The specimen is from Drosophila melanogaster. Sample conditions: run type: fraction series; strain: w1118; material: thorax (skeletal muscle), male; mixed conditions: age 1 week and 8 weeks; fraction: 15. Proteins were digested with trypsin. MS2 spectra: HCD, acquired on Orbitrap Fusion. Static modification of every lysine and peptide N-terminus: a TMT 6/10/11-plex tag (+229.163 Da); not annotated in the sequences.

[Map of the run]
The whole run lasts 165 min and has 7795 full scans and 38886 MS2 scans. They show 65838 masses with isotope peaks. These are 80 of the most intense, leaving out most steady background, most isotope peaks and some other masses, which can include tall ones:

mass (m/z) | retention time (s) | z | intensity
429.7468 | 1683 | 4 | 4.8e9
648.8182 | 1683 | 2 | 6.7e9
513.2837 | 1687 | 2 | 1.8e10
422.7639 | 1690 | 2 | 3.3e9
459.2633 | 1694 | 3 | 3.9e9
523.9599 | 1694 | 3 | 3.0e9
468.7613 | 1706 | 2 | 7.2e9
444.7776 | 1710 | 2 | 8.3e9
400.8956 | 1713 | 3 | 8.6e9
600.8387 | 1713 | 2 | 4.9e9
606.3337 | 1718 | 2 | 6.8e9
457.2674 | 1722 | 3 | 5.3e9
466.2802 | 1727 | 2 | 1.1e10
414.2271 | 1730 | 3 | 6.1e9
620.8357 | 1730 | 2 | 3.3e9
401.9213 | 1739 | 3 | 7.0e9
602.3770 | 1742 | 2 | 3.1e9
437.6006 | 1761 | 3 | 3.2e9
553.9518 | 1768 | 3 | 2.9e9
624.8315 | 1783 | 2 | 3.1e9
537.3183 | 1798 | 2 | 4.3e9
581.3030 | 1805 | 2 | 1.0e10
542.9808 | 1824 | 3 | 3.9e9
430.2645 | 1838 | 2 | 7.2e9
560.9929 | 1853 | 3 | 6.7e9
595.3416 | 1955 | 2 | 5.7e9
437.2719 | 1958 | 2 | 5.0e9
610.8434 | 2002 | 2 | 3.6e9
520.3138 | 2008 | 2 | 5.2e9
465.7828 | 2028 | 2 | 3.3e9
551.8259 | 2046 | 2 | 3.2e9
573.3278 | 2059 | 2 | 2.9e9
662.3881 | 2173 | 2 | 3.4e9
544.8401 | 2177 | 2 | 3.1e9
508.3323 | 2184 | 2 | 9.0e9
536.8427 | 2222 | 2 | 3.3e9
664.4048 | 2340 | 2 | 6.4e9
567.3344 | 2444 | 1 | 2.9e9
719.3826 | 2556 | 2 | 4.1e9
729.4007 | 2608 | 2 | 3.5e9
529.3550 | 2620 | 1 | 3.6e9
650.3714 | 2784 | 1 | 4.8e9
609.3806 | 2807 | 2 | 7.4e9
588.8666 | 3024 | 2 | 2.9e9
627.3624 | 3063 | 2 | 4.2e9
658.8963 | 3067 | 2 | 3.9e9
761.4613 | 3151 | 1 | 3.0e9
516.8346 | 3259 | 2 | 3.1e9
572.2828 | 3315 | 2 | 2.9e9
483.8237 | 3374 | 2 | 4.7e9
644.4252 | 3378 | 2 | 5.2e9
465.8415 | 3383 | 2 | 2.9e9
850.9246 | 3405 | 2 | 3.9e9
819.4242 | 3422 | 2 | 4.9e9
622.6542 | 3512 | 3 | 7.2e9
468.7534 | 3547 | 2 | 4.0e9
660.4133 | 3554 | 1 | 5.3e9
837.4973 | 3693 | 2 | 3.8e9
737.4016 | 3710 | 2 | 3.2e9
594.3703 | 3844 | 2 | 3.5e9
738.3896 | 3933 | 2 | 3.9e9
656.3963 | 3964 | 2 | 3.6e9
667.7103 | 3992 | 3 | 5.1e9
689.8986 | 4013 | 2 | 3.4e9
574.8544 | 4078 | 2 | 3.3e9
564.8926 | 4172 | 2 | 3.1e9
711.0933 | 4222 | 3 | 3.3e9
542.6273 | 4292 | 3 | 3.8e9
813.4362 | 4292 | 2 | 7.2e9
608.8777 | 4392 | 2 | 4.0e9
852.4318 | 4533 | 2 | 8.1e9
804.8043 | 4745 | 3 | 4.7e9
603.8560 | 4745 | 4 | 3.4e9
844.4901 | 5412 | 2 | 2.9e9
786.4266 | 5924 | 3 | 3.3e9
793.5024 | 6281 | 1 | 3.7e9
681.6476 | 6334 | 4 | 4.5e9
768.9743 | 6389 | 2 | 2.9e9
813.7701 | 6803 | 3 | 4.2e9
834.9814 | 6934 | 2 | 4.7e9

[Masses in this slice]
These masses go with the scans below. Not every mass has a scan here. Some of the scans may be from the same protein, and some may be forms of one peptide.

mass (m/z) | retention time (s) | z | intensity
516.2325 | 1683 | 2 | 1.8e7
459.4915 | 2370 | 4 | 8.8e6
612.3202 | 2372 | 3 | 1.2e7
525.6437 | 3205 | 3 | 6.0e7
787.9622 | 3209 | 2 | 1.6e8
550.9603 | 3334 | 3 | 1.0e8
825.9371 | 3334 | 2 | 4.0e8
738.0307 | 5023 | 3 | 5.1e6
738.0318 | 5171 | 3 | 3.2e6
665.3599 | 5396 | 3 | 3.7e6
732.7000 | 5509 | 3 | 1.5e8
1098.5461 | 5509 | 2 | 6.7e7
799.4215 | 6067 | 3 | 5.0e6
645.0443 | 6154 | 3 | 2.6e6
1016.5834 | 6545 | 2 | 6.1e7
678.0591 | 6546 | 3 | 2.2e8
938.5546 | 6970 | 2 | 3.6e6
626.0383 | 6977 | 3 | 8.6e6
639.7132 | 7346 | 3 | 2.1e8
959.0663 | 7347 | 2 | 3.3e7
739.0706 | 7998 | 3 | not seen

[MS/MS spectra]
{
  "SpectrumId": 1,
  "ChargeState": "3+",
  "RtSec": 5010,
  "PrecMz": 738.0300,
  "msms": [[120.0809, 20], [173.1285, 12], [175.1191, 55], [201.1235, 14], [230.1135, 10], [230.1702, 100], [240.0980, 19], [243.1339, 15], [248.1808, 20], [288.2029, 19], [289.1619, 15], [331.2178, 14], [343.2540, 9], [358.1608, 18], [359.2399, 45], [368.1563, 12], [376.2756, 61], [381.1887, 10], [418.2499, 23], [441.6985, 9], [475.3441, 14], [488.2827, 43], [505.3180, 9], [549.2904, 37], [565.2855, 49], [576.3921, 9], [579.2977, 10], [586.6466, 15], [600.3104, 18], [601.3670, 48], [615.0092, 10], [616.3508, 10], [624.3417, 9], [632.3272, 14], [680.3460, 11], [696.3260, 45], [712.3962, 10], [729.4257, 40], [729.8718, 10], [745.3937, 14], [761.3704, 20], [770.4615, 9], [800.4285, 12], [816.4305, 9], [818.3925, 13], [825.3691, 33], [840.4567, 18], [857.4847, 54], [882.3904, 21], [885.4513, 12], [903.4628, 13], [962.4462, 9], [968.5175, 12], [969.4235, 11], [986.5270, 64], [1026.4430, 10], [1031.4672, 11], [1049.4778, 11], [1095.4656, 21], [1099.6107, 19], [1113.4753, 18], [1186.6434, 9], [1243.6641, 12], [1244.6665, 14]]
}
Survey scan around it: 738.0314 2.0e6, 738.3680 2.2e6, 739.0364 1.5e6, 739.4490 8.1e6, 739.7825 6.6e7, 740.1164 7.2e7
Annotation: [(173.13, "int SL-CO"), (175.12, "y1"), (201.12, "int SL"), (230.17, "cleaved tag"), (243.13, "int LE"), (288.20, "y2"), (331.22, "b1"), (359.24, "y3"), (418.25, "b2"), (488.28, "y4"), (549.29, "b3"), (601.37, "y5"), (632.33, "b4-CH4SO"), (696.33, "b4"), (712.40, "y6-NH3"), (729.43, "y6"), (761.37, "b5-CH4SO"), (818.39, "b6-CH4SO"), (825.37, "b5"), (840.46, "y7-NH3"), (857.48, "y7"), (882.39, "b6"), (962.45, "b8-CH4SO"), (968.52, "y8-H2O"), (969.42, "b7"), (986.53, "y8"), (1026.44, "b8"), (1049.48, "b9-CH4SO"), (1095.47, "b9-H2O"), (1099.61, "y9"), (1113.48, "b9"), (1186.64, "y10"), (1243.66, "y11"), (1244.67, "y11 M+1")]
ID: TSMM(ox)EGSGSLEQQLEALR (about even); alternatively TSM(ox)MEGSGSLEQQLEALR (about even)
Protein: Spectrin alpha chain (alpha-Spec, P13395)

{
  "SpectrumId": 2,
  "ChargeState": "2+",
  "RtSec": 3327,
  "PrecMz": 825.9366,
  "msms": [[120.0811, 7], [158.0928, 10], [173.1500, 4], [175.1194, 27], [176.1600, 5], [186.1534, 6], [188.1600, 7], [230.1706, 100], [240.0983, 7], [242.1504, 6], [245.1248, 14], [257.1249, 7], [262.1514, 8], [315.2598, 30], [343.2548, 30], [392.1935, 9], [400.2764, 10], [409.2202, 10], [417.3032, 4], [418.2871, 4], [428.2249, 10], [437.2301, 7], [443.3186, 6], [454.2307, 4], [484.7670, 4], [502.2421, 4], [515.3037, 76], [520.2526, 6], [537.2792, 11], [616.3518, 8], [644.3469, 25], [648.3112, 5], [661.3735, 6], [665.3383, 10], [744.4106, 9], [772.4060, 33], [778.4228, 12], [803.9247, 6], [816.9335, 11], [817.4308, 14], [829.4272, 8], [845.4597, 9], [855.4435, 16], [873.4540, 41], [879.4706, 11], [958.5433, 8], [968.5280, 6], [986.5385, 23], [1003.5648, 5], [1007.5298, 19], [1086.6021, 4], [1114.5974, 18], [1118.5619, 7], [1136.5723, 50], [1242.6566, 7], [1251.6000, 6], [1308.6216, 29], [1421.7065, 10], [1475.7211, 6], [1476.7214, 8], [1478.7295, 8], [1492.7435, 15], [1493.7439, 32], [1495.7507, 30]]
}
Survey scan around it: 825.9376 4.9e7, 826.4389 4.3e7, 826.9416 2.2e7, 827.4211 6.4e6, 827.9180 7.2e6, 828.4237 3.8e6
Annotation: [(120.08, "Imm-F"), (158.09, "y1-NH3"), (175.12, "y1"), (230.17, "cleaved tag"), (242.15, "int LQ"), (245.12, "y2-NH3"), (257.12, "int QQ"), (262.15, "y2"), (315.26, "a1"), (343.25, "b1"), (392.19, "y3-NH3"), (400.28, "b2"), (409.22, "y3"), (515.30, "b3"), (520.25, "y4-NH3"), (537.28, "y4"), (616.35, "a4"), (644.35, "b4"), (648.31, "y5-NH3"), (665.34, "y5"), (744.41, "a5"), (772.41, "b5"), (778.42, "y6"), (816.93, "precursor-H2O++"), (817.43, "precursor-NH3++"), (845.46, "a6"), (855.44, "b6-H2O"), (873.45, "b6"), (879.47, "y7"), (958.54, "a7"), (968.53, "b7-H2O"), (986.54, "b7"), (1007.53, "y8"), (1086.60, "a8"), (1114.60, "b8"), (1118.56, "y9-H2O"), (1136.57, "y9"), (1242.66, "b9"), (1251.60, "y10"), (1308.62, "y11")]
ID: LGDEQTLQQFSR (almost certain)
Protein: Spectrin alpha chain (alpha-Spec, P13395)

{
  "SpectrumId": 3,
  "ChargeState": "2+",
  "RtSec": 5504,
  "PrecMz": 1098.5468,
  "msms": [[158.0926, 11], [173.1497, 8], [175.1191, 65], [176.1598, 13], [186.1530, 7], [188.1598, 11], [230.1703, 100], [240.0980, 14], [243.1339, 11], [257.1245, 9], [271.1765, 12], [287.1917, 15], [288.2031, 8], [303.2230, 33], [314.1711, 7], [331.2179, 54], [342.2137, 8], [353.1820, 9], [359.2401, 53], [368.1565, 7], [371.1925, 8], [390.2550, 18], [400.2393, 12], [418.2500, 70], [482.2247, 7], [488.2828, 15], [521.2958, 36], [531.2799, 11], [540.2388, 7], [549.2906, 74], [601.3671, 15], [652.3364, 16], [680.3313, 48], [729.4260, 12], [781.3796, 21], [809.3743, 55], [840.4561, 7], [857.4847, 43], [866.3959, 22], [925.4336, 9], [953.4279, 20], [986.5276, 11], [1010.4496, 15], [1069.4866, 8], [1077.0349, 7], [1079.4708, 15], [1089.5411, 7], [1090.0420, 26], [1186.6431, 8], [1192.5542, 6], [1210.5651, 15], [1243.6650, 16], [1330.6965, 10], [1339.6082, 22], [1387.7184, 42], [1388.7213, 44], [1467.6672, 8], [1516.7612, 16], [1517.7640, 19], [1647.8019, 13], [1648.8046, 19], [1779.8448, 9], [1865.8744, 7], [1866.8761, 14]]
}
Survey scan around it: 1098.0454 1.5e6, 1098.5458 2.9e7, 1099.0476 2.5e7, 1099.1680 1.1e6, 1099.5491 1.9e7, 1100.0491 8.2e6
Annotation: [(158.09, "y1-NH3"), (175.12, "y1"), (230.17, "cleaved tag"), (243.13, "int LE"), (257.12, "int QQ"), (271.18, "y2-NH3"), (288.20, "y2"), (303.22, "a1"), (314.17, "int LEA"), (331.22, "b1"), (342.21, "y3-NH3"), (353.18, "int LEQ-H2O"), (359.24, "y3"), (371.19, "int LEQ"), (390.26, "a2"), (400.24, "b2-H2O"), (418.25, "b2"), (488.28, "y4"), (521.30, "a3"), (531.28, "b3-H2O"), (549.29, "b3"), (601.37, "y5"), (652.34, "a4"), (680.33, "b4"), (729.43, "y6"), (781.38, "a5"), (809.37, "b5"), (840.46, "y7-NH3"), (857.48, "y7"), (866.40, "b6"), (925.43, "a7"), (953.43, "b7"), (986.53, "y8"), (1010.45, "b8"), (1079.47, "b9-H2O"), (1089.54, "precursor-H2O++"), (1090.04, "precursor-NH3++"), (1186.64, "y10"), (1192.55, "b10-H2O"), (1210.57, "b10"), (1243.67, "y11"), (1330.70, "y12"), (1339.61, "b11"), (1387.72, "y13"), (1388.72, "y13 M+1"), (1467.67, "b12"), (1516.76, "y14"), (1517.76, "y14 M+1"), (1647.80, "y15"), (1648.80, "y15 M+1"), (1865.87, "y17"), (1866.88, "y17 M+1")]
ID: TSMMEGSGSLEQQLEALR (almost certain)
Protein: Spectrin alpha chain (alpha-Spec, P13395)

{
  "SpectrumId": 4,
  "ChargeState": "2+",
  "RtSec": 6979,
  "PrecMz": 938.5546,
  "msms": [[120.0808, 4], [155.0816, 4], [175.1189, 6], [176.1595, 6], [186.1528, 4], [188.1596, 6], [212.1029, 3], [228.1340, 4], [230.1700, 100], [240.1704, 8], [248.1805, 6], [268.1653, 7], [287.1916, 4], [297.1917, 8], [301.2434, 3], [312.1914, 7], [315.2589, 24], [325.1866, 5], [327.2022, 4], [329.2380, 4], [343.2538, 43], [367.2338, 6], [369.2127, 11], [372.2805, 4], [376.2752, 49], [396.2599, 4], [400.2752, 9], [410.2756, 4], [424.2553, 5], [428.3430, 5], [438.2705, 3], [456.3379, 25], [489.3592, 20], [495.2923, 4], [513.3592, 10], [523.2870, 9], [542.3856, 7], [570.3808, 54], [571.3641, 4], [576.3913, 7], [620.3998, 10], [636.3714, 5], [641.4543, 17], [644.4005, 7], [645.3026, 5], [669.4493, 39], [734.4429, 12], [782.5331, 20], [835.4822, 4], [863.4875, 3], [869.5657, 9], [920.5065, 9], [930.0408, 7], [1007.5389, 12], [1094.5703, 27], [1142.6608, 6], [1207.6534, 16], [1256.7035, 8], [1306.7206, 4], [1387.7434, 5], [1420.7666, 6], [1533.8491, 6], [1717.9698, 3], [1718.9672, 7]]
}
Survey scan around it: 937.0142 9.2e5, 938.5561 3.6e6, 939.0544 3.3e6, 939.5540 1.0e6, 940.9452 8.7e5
Annotation: [(228.13, "int LN"), (230.17, "cleaved tag"), (315.26, "a1"), (327.20, "int LNV"), (343.25, "b1"), (376.28, "y1"), (428.34, "a2"), (456.34, "b2"), (489.36, "y2"), (542.39, "a3"), (570.38, "b3"), (620.40, "y3"), (641.45, "a4"), (669.45, "b4"), (734.44, "y4"), (782.53, "b5"), (863.49, "y5"), (869.57, "b6"), (920.51, "y6"), (930.04, "precursor-NH3++"), (1007.54, "y7"), (1094.57, "y8"), (1142.66, "b9"), (1207.65, "y9"), (1256.70, "b10"), (1306.72, "y10"), (1387.74, "b11"), (1420.77, "y11"), (1533.85, "y12")]
ID: LLNVISSGENMLK (almost certain)
Protein: Spectrin alpha chain (alpha-Spec, P13395)

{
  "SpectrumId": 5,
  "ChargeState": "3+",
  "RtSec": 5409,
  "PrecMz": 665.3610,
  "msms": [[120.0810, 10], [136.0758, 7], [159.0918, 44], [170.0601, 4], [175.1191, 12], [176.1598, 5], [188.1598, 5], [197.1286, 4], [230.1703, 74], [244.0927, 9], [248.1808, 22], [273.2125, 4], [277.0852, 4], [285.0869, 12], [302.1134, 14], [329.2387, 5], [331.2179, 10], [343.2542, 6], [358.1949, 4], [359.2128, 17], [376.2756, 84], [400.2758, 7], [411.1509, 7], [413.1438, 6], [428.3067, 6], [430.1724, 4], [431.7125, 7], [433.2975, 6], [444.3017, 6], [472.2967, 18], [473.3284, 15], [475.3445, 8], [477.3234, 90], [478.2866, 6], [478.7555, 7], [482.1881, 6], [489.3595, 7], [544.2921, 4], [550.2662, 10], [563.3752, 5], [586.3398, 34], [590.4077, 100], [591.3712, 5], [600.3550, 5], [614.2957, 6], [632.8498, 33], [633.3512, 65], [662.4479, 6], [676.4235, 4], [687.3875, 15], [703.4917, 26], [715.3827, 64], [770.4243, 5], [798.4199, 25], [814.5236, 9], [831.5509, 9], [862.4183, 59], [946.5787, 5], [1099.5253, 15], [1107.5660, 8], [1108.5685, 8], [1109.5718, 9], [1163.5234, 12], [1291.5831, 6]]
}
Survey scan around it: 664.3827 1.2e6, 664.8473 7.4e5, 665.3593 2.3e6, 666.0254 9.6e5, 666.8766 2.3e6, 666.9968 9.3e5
Annotation: [(159.09, "Imm-W"), (230.17, "cleaved tag"), (244.09, "int NE"), (277.09, "int EM(ox)"), (302.11, "int WD"), (331.22, "a1"), (359.21, "b1"), (376.28, "y1"), (430.17, "int WDQ"), (444.30, "a2"), (472.30, "b2"), (477.32, "y2"), (586.34, "b3"), (590.41, "y3"), (687.39, "a4"), (703.49, "y4"), (715.38, "b4"), (798.42, "b5-CH4SO"), (814.52, "y5-NH3"), (831.55, "y5"), (862.42, "b5"), (946.58, "y6"), (1099.53, "b7-CH4SO"), (1163.52, "b7"), (1291.58, "b8")]
ID: EINEM(ox)WDQIITK (almost certain)
Protein: Spectrin alpha chain (alpha-Spec, P13395)

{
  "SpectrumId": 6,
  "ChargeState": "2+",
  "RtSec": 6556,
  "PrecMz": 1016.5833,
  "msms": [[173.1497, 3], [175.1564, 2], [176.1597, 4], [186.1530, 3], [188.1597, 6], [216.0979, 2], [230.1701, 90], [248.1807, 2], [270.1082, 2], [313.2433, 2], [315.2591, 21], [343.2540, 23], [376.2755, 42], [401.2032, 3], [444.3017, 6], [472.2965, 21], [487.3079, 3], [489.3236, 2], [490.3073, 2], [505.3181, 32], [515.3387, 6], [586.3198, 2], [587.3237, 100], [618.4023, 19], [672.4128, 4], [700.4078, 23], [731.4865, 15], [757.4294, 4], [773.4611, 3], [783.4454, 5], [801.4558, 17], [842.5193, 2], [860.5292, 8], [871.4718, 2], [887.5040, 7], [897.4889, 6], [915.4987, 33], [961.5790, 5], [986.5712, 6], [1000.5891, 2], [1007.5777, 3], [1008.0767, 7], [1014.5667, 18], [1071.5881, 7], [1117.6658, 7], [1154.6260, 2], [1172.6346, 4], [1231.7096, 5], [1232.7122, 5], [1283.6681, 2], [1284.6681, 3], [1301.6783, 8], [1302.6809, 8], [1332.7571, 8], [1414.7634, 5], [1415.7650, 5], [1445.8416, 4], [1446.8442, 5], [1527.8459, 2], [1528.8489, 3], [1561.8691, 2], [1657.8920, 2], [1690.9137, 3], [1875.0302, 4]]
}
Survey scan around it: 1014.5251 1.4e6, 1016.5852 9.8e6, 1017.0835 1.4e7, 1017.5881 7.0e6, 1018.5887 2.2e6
Annotation: [(216.10, "int TN"), (230.17, "cleaved tag"), (315.26, "a1"), (343.25, "b1"), (376.28, "y1"), (401.20, "int GTEL"), (444.30, "a2"), (472.30, "b2"), (487.31, "y2-H2O"), (505.32, "y2"), (587.32, "b3"), (618.40, "y3"), (672.41, "a4"), (700.41, "b4"), (731.49, "y4"), (773.46, "a5"), (783.45, "b5-H2O"), (801.46, "b5"), (842.52, "y5-H2O"), (860.53, "y5"), (887.50, "a6"), (897.49, "b6-H2O"), (915.50, "b6"), (961.58, "y6"), (986.57, "a7"), (1000.59, "y7-H2O"), (1007.58, "precursor-H2O++"), (1008.08, "precursor-NH3++"), (1014.57, "b7"), (1071.59, "b8"), (1117.67, "y8"), (1154.63, "b9-H2O"), (1172.63, "b9"), (1231.71, "y9"), (1232.71, "y9 M+1"), (1283.67, "b10-H2O"), (1284.67, "b10-H2O M+1"), (1301.68, "b10"), (1302.68, "b10 M+1"), (1332.76, "y10"), (1414.76, "b11"), (1415.77, "b11 M+1"), (1445.84, "y11"), (1446.84, "y11 M+1"), (1527.85, "b12"), (1528.85, "b12 M+1")]
ID: IEDITNVGTELIEK (almost certain)
Protein: Spectrin alpha chain (alpha-Spec, P13395)

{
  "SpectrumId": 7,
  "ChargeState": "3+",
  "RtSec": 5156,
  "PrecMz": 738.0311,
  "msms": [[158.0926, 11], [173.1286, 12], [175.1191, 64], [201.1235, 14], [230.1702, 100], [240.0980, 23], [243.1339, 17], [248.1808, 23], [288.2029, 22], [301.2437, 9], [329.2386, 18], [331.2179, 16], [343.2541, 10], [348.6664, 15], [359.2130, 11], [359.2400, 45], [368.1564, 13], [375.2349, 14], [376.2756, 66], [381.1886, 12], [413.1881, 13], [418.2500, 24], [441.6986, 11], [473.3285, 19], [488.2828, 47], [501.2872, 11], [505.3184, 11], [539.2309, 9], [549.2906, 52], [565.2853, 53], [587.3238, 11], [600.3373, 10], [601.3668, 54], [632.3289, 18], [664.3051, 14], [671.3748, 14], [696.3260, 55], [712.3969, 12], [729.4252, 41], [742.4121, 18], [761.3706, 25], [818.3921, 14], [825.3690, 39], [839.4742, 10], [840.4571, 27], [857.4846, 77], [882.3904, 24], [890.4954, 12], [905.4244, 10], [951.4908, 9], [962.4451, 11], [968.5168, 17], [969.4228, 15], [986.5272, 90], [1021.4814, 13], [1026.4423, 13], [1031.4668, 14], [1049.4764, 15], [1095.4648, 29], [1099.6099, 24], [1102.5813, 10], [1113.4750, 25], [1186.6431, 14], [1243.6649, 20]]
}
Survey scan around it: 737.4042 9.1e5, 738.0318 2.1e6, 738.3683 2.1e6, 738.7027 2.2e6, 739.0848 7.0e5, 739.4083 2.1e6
Compared with scan 3, the neutral mass is about 15.99 Da heavier. Shared peaks include that scan's y3, y4, y5, y6, y7, y8, y10 and y11. Shifted by that mass: scan 3's b4 to 696.33, b5 to 825.37, b6 to 882.39, b7 to 969.42, b8 to 1026.44.
Annotation: [(158.09, "y1-NH3"), (173.13, "int SL-CO"), (175.12, "y1"), (201.12, "int SL"), (230.17, "cleaved tag"), (243.13, "int LE"), (288.20, "y2"), (331.22, "b1"), (359.24, "y3"), (418.25, "b2"), (488.28, "y4"), (549.29, "b3"), (601.37, "y5"), (632.33, "b4-CH4SO"), (696.33, "b4"), (712.40, "y6-NH3"), (729.43, "y6"), (761.37, "b5-CH4SO"), (818.39, "b6-CH4SO"), (825.37, "b5"), (839.47, "y7-H2O"), (840.46, "y7-NH3"), (857.48, "y7"), (882.39, "b6"), (905.42, "b7-CH4SO"), (962.45, "b8-CH4SO"), (968.52, "y8-H2O"), (969.42, "b7"), (986.53, "y8"), (1026.44, "b8"), (1049.48, "b9-CH4SO"), (1095.46, "b9-H2O"), (1099.61, "y9"), (1113.48, "b9"), (1186.64, "y10"), (1243.66, "y11")]
ID: TSMM(ox)EGSGSLEQQLEALR (about even); alternatively TSM(ox)MEGSGSLEQQLEALR (about even)
Protein: Spectrin alpha chain (alpha-Spec, P13395)

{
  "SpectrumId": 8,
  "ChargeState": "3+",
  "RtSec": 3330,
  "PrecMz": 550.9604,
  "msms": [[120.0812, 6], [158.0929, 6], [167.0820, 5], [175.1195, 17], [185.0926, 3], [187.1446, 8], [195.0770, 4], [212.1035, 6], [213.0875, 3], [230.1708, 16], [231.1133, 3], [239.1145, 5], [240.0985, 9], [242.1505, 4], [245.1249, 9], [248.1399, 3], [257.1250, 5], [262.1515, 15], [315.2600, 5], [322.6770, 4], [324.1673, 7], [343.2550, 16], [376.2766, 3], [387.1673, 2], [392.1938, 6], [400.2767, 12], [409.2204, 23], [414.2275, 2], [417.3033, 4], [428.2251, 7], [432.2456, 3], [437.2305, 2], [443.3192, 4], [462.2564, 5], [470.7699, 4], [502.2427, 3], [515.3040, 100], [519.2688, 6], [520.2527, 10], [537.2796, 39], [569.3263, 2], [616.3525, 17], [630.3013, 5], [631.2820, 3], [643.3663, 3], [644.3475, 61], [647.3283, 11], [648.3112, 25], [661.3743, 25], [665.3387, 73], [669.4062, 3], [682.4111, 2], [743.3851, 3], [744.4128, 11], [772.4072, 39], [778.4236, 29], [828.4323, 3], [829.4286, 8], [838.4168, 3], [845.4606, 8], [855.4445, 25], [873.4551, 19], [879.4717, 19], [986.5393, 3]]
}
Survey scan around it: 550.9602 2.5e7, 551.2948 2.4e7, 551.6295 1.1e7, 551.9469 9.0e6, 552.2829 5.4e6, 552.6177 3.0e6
Same neutral mass as scan 2, at another charge and at about the same time. Shared peaks include that scan's b7, y1, y2, y3, y4, y5, y6 and y7.
Annotation: [(120.08, "Imm-F"), (158.09, "y1-NH3"), (175.12, "y1"), (230.17, "cleaved tag"), (242.15, "int LQ"), (245.12, "y2-NH3"), (257.13, "int QQ"), (262.15, "y2"), (315.26, "a1"), (324.17, "y5-H2O++"), (343.26, "b1"), (392.19, "y3-NH3"), (400.28, "b2"), (409.22, "y3"), (515.30, "b3"), (519.27, "y4-H2O"), (520.25, "y4-NH3"), (537.28, "y4"), (616.35, "a4"), (644.35, "b4"), (647.33, "y5-H2O"), (648.31, "y5-NH3"), (665.34, "y5"), (744.41, "a5"), (772.41, "b5"), (778.42, "y6"), (845.46, "a6"), (855.44, "b6-H2O"), (873.46, "b6"), (879.47, "y7"), (986.54, "b7")]
ID: LGDEQTLQQFSR (almost certain)
Protein: Spectrin alpha chain (alpha-Spec, P13395)

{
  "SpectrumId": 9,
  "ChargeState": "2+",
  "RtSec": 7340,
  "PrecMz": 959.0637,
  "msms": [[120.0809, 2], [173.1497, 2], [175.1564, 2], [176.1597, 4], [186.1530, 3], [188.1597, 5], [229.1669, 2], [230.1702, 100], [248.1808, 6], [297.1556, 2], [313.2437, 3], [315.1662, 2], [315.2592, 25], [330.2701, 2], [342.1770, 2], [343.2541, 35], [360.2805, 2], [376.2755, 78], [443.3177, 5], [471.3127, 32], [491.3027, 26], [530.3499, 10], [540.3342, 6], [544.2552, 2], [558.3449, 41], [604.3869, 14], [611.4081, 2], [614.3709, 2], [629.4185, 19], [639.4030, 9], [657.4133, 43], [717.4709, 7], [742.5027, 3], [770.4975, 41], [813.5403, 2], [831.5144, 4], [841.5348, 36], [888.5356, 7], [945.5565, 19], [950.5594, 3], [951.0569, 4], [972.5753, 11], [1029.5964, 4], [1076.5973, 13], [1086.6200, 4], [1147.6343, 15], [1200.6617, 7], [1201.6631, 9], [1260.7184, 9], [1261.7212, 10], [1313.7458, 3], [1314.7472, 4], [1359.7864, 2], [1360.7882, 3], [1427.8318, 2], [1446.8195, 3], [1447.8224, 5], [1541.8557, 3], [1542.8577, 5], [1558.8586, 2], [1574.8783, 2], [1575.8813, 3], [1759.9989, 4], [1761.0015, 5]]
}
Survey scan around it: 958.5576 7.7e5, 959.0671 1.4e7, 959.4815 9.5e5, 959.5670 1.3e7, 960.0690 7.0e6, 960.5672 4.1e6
Annotation: [(230.17, "cleaved tag"), (297.16, "int QSV-H2O"), (315.17, "int QSV"), (315.26, "a1"), (342.18, "int GGNL"), (343.25, "b1"), (376.28, "y1"), (443.32, "a2"), (471.31, "b2"), (491.30, "y2"), (530.35, "a3"), (540.33, "b3-H2O"), (558.34, "b3"), (604.39, "y3"), (629.42, "a4"), (639.40, "b4-H2O"), (657.41, "b4"), (717.47, "y4"), (742.50, "a5"), (770.50, "b5"), (813.54, "a6"), (831.51, "y5"), (841.53, "b6"), (888.54, "y6"), (945.56, "y7"), (950.56, "precursor-NH3++"), (951.06, "precursor-NH3++ M+1"), (972.58, "b7"), (1029.60, "b8"), (1076.60, "y8"), (1086.62, "b9"), (1147.63, "y9"), (1200.66, "b10"), (1201.66, "b10 M+1"), (1260.72, "y10"), (1261.72, "y10 M+1"), (1313.75, "b11"), (1314.75, "b11 M+1"), (1359.79, "y11"), (1360.79, "y11 M+1"), (1446.82, "y12"), (1447.82, "y12 M+1"), (1541.86, "b13"), (1542.86, "b13 M+1"), (1574.88, "y13"), (1575.88, "y13 M+1")]
ID: IQSVLAMGGNLIDK (almost certain)
Protein: Spectrin alpha chain (alpha-Spec, P13395)

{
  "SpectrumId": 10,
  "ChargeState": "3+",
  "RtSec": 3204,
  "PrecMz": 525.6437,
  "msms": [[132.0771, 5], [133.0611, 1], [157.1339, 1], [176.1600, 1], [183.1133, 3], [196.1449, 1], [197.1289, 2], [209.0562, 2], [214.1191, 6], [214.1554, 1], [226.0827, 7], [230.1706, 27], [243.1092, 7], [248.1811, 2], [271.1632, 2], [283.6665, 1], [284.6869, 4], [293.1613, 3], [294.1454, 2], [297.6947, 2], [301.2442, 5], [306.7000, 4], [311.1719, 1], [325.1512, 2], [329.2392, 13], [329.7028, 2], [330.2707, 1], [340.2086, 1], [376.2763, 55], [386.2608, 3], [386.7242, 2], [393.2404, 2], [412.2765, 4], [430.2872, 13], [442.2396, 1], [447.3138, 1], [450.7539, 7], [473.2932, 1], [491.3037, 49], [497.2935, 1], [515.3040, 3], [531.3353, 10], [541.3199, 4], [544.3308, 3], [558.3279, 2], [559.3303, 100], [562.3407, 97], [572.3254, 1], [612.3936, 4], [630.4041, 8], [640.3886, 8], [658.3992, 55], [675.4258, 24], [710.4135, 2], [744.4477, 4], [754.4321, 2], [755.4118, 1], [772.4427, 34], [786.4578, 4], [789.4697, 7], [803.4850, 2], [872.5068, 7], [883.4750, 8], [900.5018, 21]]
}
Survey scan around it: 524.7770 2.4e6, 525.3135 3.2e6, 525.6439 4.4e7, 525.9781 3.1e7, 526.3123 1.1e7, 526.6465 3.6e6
Annotation: [(214.12, "int VN"), (230.17, "cleaved tag"), (243.11, "int NQ"), (301.24, "a1"), (329.24, "b1"), (329.70, "y4-NH3++"), (376.28, "y1"), (393.24, "y5-H2O++"), (412.28, "b2-H2O"), (430.29, "b2"), (450.75, "y6-NH3++"), (473.29, "y2-H2O"), (491.30, "y2"), (531.34, "a3"), (541.32, "b3-H2O"), (544.33, "y3-H2O"), (559.33, "b3"), (562.34, "y3"), (630.40, "a4"), (640.39, "b4-H2O"), (658.40, "b4"), (675.43, "y4"), (744.45, "a5"), (754.43, "b5-H2O"), (755.41, "b5-NH3"), (772.44, "b5"), (786.46, "y5-NH3"), (803.49, "y5"), (872.51, "a6"), (883.48, "b6-NH3"), (900.50, "b6")]
ID: VTEVNQLADK (almost certain)
Protein: Spectrin alpha chain (alpha-Spec, P13395)

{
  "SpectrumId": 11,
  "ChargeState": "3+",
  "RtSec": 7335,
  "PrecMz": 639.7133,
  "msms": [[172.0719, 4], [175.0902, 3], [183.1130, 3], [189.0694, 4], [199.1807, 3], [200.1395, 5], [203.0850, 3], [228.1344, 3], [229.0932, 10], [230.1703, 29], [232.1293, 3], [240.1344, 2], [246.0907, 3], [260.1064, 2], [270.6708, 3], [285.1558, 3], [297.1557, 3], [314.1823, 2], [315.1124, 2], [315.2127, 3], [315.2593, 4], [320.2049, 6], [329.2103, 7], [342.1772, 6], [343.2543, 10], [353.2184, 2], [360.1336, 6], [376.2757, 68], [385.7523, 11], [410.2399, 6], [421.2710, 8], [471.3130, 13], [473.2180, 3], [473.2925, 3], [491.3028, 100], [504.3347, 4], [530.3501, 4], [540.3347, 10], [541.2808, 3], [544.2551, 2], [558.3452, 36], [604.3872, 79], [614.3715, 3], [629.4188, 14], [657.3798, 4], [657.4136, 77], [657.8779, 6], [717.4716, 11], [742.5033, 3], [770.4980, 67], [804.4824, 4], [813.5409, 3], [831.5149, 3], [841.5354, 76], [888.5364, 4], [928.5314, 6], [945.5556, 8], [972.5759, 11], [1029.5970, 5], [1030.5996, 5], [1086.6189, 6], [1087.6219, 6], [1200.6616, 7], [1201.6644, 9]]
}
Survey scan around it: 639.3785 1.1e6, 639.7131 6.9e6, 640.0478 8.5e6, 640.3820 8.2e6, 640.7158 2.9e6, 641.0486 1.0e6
Same neutral mass as scan 9, in a different charge state and at about the same time. The peaks in common include scan 9's b10, y1, y2, y3, y4, y5, y6 and y7.
Annotation: [(172.07, "int GN"), (175.09, "int AM-CO"), (189.07, "int MG"), (200.14, "int NL-CO"), (203.09, "int AM"), (228.13, "int NL"), (229.09, "int GGN"), (230.17, "cleaved tag"), (246.09, "int MGG"), (260.11, "int AMG"), (285.16, "int GNL"), (315.26, "a1"), (342.18, "int GGNL"), (343.25, "b1"), (360.13, "int MGGN"), (376.28, "y1"), (471.31, "b2"), (473.29, "y2-H2O"), (491.30, "y2"), (530.35, "a3"), (540.33, "b3-H2O"), (558.35, "b3"), (604.39, "y3"), (629.42, "a4"), (657.41, "b4"), (717.47, "y4"), (742.50, "a5"), (770.50, "b5"), (813.54, "a6"), (831.51, "y5"), (841.54, "b6"), (888.54, "y6"), (928.53, "y7-NH3"), (945.56, "y7"), (972.58, "b7"), (1029.60, "b8"), (1030.60, "b8 M+1"), (1086.62, "b9"), (1087.62, "b9 M+1"), (1200.66, "b10"), (1201.66, "b10 M+1")]
ID: IQSVLAMGGNLIDK (almost certain)
Protein: Spectrin alpha chain (alpha-Spec, P13395)

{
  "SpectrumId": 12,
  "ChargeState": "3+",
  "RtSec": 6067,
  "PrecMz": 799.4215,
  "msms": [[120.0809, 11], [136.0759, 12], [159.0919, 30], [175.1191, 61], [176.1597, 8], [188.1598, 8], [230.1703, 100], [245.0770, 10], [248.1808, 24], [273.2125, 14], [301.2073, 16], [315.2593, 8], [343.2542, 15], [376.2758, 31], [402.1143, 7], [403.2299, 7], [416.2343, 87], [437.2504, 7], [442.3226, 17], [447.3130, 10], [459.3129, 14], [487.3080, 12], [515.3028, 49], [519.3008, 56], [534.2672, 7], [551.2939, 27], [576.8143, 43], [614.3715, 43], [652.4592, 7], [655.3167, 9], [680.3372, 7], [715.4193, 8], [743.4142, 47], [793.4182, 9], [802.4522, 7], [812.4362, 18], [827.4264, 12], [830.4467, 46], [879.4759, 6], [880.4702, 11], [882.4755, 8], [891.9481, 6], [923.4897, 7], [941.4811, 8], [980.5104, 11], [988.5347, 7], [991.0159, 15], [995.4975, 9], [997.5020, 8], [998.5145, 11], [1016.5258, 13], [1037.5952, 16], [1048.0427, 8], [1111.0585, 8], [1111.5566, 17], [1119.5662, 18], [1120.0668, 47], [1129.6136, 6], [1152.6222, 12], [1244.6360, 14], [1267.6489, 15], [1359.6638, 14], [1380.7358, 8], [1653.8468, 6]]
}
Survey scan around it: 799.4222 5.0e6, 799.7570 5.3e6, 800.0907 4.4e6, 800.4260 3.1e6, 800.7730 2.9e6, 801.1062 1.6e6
Annotation: [(136.08, "Imm-Y"), (159.09, "Imm-W"), (175.12, "y1"), (230.17, "cleaved tag"), (273.21, "a1"), (301.21, "b1"), (416.23, "b2"), (437.25, "y3"), (487.31, "a3"), (515.30, "b3"), (519.30, "y6++"), (534.27, "y4-NH3"), (551.29, "y4"), (576.81, "y7++"), (614.37, "b4"), (680.34, "y5"), (715.42, "a5"), (743.41, "b5"), (793.42, "precursor-H2O+++"), (802.45, "a6"), (812.44, "b6-H2O"), (827.43, "y11++"), (830.45, "b6"), (891.95, "y12++"), (923.49, "b12++"), (941.48, "y13++"), (980.51, "b13++"), (988.53, "a7"), (991.02, "y14++"), (998.51, "b7-H2O"), (1016.53, "b7"), (1037.60, "y6"), (1129.61, "b8"), (1152.62, "y7"), (1244.64, "b9"), (1267.65, "y8"), (1359.66, "b10"), (1380.74, "y9"), (1653.85, "y11")]
ID: ADVVESWIDDKENYVR (almost certain)
Protein: Spectrin alpha chain (alpha-Spec, P13395)

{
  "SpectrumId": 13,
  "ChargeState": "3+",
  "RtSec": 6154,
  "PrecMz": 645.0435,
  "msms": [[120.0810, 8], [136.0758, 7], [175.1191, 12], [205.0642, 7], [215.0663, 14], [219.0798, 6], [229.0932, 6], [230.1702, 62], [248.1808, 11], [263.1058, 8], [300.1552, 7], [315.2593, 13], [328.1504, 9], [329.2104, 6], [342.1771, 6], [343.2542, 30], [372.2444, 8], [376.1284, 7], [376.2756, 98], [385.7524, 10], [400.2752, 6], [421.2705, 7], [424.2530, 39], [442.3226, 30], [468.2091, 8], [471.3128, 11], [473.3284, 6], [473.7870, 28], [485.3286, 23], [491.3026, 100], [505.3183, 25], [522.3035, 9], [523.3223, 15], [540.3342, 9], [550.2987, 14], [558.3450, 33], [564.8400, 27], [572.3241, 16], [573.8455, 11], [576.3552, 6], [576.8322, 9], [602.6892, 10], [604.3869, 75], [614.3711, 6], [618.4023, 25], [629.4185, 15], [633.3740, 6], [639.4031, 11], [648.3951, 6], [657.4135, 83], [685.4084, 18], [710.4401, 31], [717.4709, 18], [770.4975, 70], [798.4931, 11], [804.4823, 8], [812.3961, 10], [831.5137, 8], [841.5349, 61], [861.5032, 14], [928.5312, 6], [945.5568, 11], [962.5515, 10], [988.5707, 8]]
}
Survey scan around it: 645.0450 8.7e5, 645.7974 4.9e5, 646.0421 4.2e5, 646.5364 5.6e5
Relative to scan 11, this peptide measures about 15.99 Da heavier. The peaks in common include scan 11's b5, b6, y1, y2, y3, y4, y5 and y7. Moved by the same mass: scan 11's b7 to 988.57.
Annotation: [(205.06, "int M(ox)G"), (219.08, "int AM(ox)"), (229.09, "int GGN"), (230.17, "cleaved tag"), (315.26, "a1"), (342.18, "int GGNL"), (343.25, "b1"), (376.13, "int M(ox)GGN"), (376.28, "y1"), (471.31, "b2"), (491.30, "y2"), (540.33, "b3-H2O"), (558.35, "b3"), (604.39, "y3"), (629.42, "a4"), (639.40, "b4-H2O"), (657.41, "b4"), (717.47, "y4"), (770.50, "b5"), (831.51, "y5"), (841.53, "b6"), (928.53, "y7-NH3"), (945.56, "y7"), (988.57, "b7")]
ID: IQSVLAM(ox)GGNLIDK (almost certain)
Protein: Spectrin alpha chain (alpha-Spec, P13395)

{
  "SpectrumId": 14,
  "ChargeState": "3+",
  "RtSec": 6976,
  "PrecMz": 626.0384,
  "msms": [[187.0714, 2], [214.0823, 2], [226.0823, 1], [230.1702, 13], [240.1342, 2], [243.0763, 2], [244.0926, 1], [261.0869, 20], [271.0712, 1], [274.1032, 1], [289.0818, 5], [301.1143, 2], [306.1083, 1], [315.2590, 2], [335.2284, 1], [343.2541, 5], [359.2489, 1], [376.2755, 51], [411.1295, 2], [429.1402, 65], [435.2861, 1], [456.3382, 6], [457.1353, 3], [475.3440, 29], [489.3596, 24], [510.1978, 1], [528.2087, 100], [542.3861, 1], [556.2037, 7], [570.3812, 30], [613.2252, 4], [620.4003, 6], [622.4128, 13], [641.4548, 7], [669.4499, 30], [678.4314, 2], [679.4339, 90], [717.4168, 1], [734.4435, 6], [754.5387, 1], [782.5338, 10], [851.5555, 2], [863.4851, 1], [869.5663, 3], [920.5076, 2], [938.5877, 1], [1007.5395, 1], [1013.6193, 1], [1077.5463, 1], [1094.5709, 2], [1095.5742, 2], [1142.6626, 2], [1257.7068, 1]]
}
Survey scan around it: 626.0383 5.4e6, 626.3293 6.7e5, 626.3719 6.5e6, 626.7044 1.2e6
Same neutral mass as scan 4, in a different charge state and at about the same time. The peaks in common include scan 4's y1, y2, y3, y4, y5, y6, y7 and y8.
Annotation: [(230.17, "cleaved tag"), (274.10, "int SGE"), (301.11, "int GEN"), (315.26, "a1"), (343.25, "b1"), (359.25, "y1-NH3"), (376.28, "y1"), (456.34, "b2"), (489.36, "y2"), (542.39, "a3"), (570.38, "b3"), (620.40, "y3"), (641.45, "a4"), (669.45, "b4"), (717.42, "y4-NH3"), (734.44, "y4"), (754.54, "a5"), (782.53, "b5"), (851.56, "b6-H2O"), (863.49, "y5"), (869.57, "b6"), (920.51, "y6"), (938.59, "b7-H2O"), (1007.54, "y7"), (1013.62, "b8"), (1077.55, "y8-NH3"), (1094.57, "y8"), (1095.57, "y8 M+1"), (1142.66, "b9")]
ID: LLNVISSGENMLK (almost certain)
Protein: Spectrin alpha chain (alpha-Spec, P13395)

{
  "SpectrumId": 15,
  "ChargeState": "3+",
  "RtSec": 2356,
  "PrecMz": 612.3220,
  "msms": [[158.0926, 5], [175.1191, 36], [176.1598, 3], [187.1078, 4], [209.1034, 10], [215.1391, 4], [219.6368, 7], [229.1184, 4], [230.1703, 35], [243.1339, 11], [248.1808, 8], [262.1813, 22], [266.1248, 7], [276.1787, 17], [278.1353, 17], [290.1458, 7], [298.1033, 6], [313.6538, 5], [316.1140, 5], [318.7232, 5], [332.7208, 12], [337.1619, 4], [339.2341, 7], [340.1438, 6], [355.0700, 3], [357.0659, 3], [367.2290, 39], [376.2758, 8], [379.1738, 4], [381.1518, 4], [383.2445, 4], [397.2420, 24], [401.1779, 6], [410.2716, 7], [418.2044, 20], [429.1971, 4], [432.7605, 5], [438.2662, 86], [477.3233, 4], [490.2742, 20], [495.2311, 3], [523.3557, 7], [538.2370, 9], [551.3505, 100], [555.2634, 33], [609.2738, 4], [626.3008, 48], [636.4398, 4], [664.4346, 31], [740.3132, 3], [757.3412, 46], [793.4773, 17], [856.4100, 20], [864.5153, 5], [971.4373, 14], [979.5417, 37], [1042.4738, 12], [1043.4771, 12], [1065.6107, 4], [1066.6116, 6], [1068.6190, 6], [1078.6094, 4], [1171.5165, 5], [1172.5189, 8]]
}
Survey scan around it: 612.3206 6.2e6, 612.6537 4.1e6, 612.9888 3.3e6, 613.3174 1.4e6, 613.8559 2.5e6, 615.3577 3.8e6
Annotation: [(158.09, "y1-NH3"), (175.12, "y1"), (209.10, "int AH"), (215.14, "int LE-CO"), (219.64, "b2++"), (230.17, "cleaved tag"), (243.13, "int LE"), (266.12, "int HQ"), (276.18, "b3++"), (278.14, "y4++"), (290.15, "y2"), (298.10, "int EAD-H2O"), (313.65, "y5++"), (316.11, "int EAD"), (332.72, "b4++"), (337.16, "int AHQ"), (339.23, "a1"), (340.14, "int MAH"), (367.23, "b1"), (379.17, "y6++"), (381.15, "int HQD"), (397.24, "b5++"), (401.18, "y3-NH3"), (410.27, "a2"), (418.20, "y3"), (429.20, "int LEAD"), (432.76, "b6++"), (438.27, "b2"), (490.27, "b7++"), (523.36, "a3"), (538.24, "y4-NH3"), (551.35, "b3"), (555.26, "y4"), (609.27, "y5-NH3"), (626.30, "y5"), (636.44, "a4"), (664.43, "b4"), (740.31, "y6-NH3"), (757.34, "y6"), (793.48, "b5"), (856.41, "y7"), (864.52, "b6"), (971.44, "y8"), (979.54, "b7"), (1042.47, "y9"), (1043.48, "y9 M+1"), (1078.61, "b8"), (1171.52, "y10")]
ID: HALLEADVMAHQDR (almost certain)
Protein: Spectrin alpha chain (alpha-Spec, P13395)

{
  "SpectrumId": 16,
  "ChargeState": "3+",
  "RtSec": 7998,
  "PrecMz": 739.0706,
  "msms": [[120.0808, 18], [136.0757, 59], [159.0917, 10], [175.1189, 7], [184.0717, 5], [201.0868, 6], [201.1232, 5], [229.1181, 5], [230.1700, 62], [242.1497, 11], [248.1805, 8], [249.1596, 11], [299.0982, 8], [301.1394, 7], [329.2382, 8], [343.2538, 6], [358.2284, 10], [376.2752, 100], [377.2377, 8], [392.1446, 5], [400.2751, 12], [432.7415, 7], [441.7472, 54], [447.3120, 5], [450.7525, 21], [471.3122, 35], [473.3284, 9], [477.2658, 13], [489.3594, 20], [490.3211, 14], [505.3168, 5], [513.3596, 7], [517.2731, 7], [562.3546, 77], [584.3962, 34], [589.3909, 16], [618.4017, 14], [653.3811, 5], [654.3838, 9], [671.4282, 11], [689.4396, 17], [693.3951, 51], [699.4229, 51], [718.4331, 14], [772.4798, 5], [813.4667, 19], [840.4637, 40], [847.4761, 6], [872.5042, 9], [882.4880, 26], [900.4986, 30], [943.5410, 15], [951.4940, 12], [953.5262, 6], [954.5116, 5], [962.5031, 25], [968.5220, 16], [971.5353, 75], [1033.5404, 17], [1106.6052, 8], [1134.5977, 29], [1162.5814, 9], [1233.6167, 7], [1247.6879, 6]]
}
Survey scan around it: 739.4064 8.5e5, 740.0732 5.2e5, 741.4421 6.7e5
Annotation: [(120.08, "Imm-F"), (136.08, "Imm-Y"), (159.09, "Imm-W"), (201.12, "int LD-CO"), (229.12, "int LD"), (230.17, "cleaved tag"), (242.15, "int LQ"), (358.23, "b2"), (376.28, "y1"), (471.31, "b3"), (562.35, "y2"), (584.40, "b4"), (671.43, "a5"), (693.40, "y3"), (699.42, "b5"), (813.47, "b6"), (840.46, "y4"), (872.50, "a7"), (882.49, "b7-H2O"), (900.50, "b7"), (943.54, "a8"), (951.49, "y5-NH3"), (953.53, "b8-H2O"), (954.51, "b8-NH3"), (968.52, "y5"), (971.54, "b8"), (1106.61, "a9"), (1134.60, "b9"), (1247.69, "b10")]
ID: GALLDNSAYLQFMWK (almost certain)
Protein: Spectrin alpha chain (alpha-Spec, P13395)

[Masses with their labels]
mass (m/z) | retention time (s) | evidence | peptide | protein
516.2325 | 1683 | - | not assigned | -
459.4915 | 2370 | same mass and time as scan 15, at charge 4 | HALLEADVMAHQDR | alpha-Spec
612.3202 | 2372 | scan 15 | HALLEADVMAHQDR | alpha-Spec
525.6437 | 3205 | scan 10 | VTEVNQLADK | alpha-Spec
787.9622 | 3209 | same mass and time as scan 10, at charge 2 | VTEVNQLADK | alpha-Spec
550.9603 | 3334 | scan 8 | LGDEQTLQQFSR | alpha-Spec
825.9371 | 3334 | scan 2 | LGDEQTLQQFSR | alpha-Spec
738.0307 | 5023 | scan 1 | TSMM(ox)EGSGSLEQQLEALR (site uncertain) | alpha-Spec
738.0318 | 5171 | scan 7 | TSMM(ox)EGSGSLEQQLEALR (site uncertain) | alpha-Spec
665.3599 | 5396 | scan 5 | EINEM(ox)WDQIITK | alpha-Spec
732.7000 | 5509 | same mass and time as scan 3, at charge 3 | TSMMEGSGSLEQQLEALR | alpha-Spec
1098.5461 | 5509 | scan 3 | TSMMEGSGSLEQQLEALR | alpha-Spec
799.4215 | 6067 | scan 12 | ADVVESWIDDKENYVR | alpha-Spec
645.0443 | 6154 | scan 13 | IQSVLAM(ox)GGNLIDK | alpha-Spec
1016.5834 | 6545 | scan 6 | IEDITNVGTELIEK | alpha-Spec
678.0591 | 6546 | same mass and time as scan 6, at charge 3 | IEDITNVGTELIEK | alpha-Spec
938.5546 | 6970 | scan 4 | LLNVISSGENMLK | alpha-Spec
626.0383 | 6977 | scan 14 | LLNVISSGENMLK | alpha-Spec
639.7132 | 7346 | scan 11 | IQSVLAMGGNLIDK | alpha-Spec
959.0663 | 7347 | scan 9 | IQSVLAMGGNLIDK | alpha-Spec
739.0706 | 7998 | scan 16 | GALLDNSAYLQFMWK | alpha-Spec

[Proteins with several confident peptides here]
- Scans 1, 2, 3, 4, 5, 6, 7, 8, 9, 10, 11, 12, 13, 14, 15 and 16: 10 peptides of Spectrin alpha chain (alpha-Spec, P13395). These scans cover residues 208-217, 631-644, 723-736, 843-855, 1264-1275, 1495-1506, 1554-1567, 1918-1948 and 2174-2191 of its 2415 residues.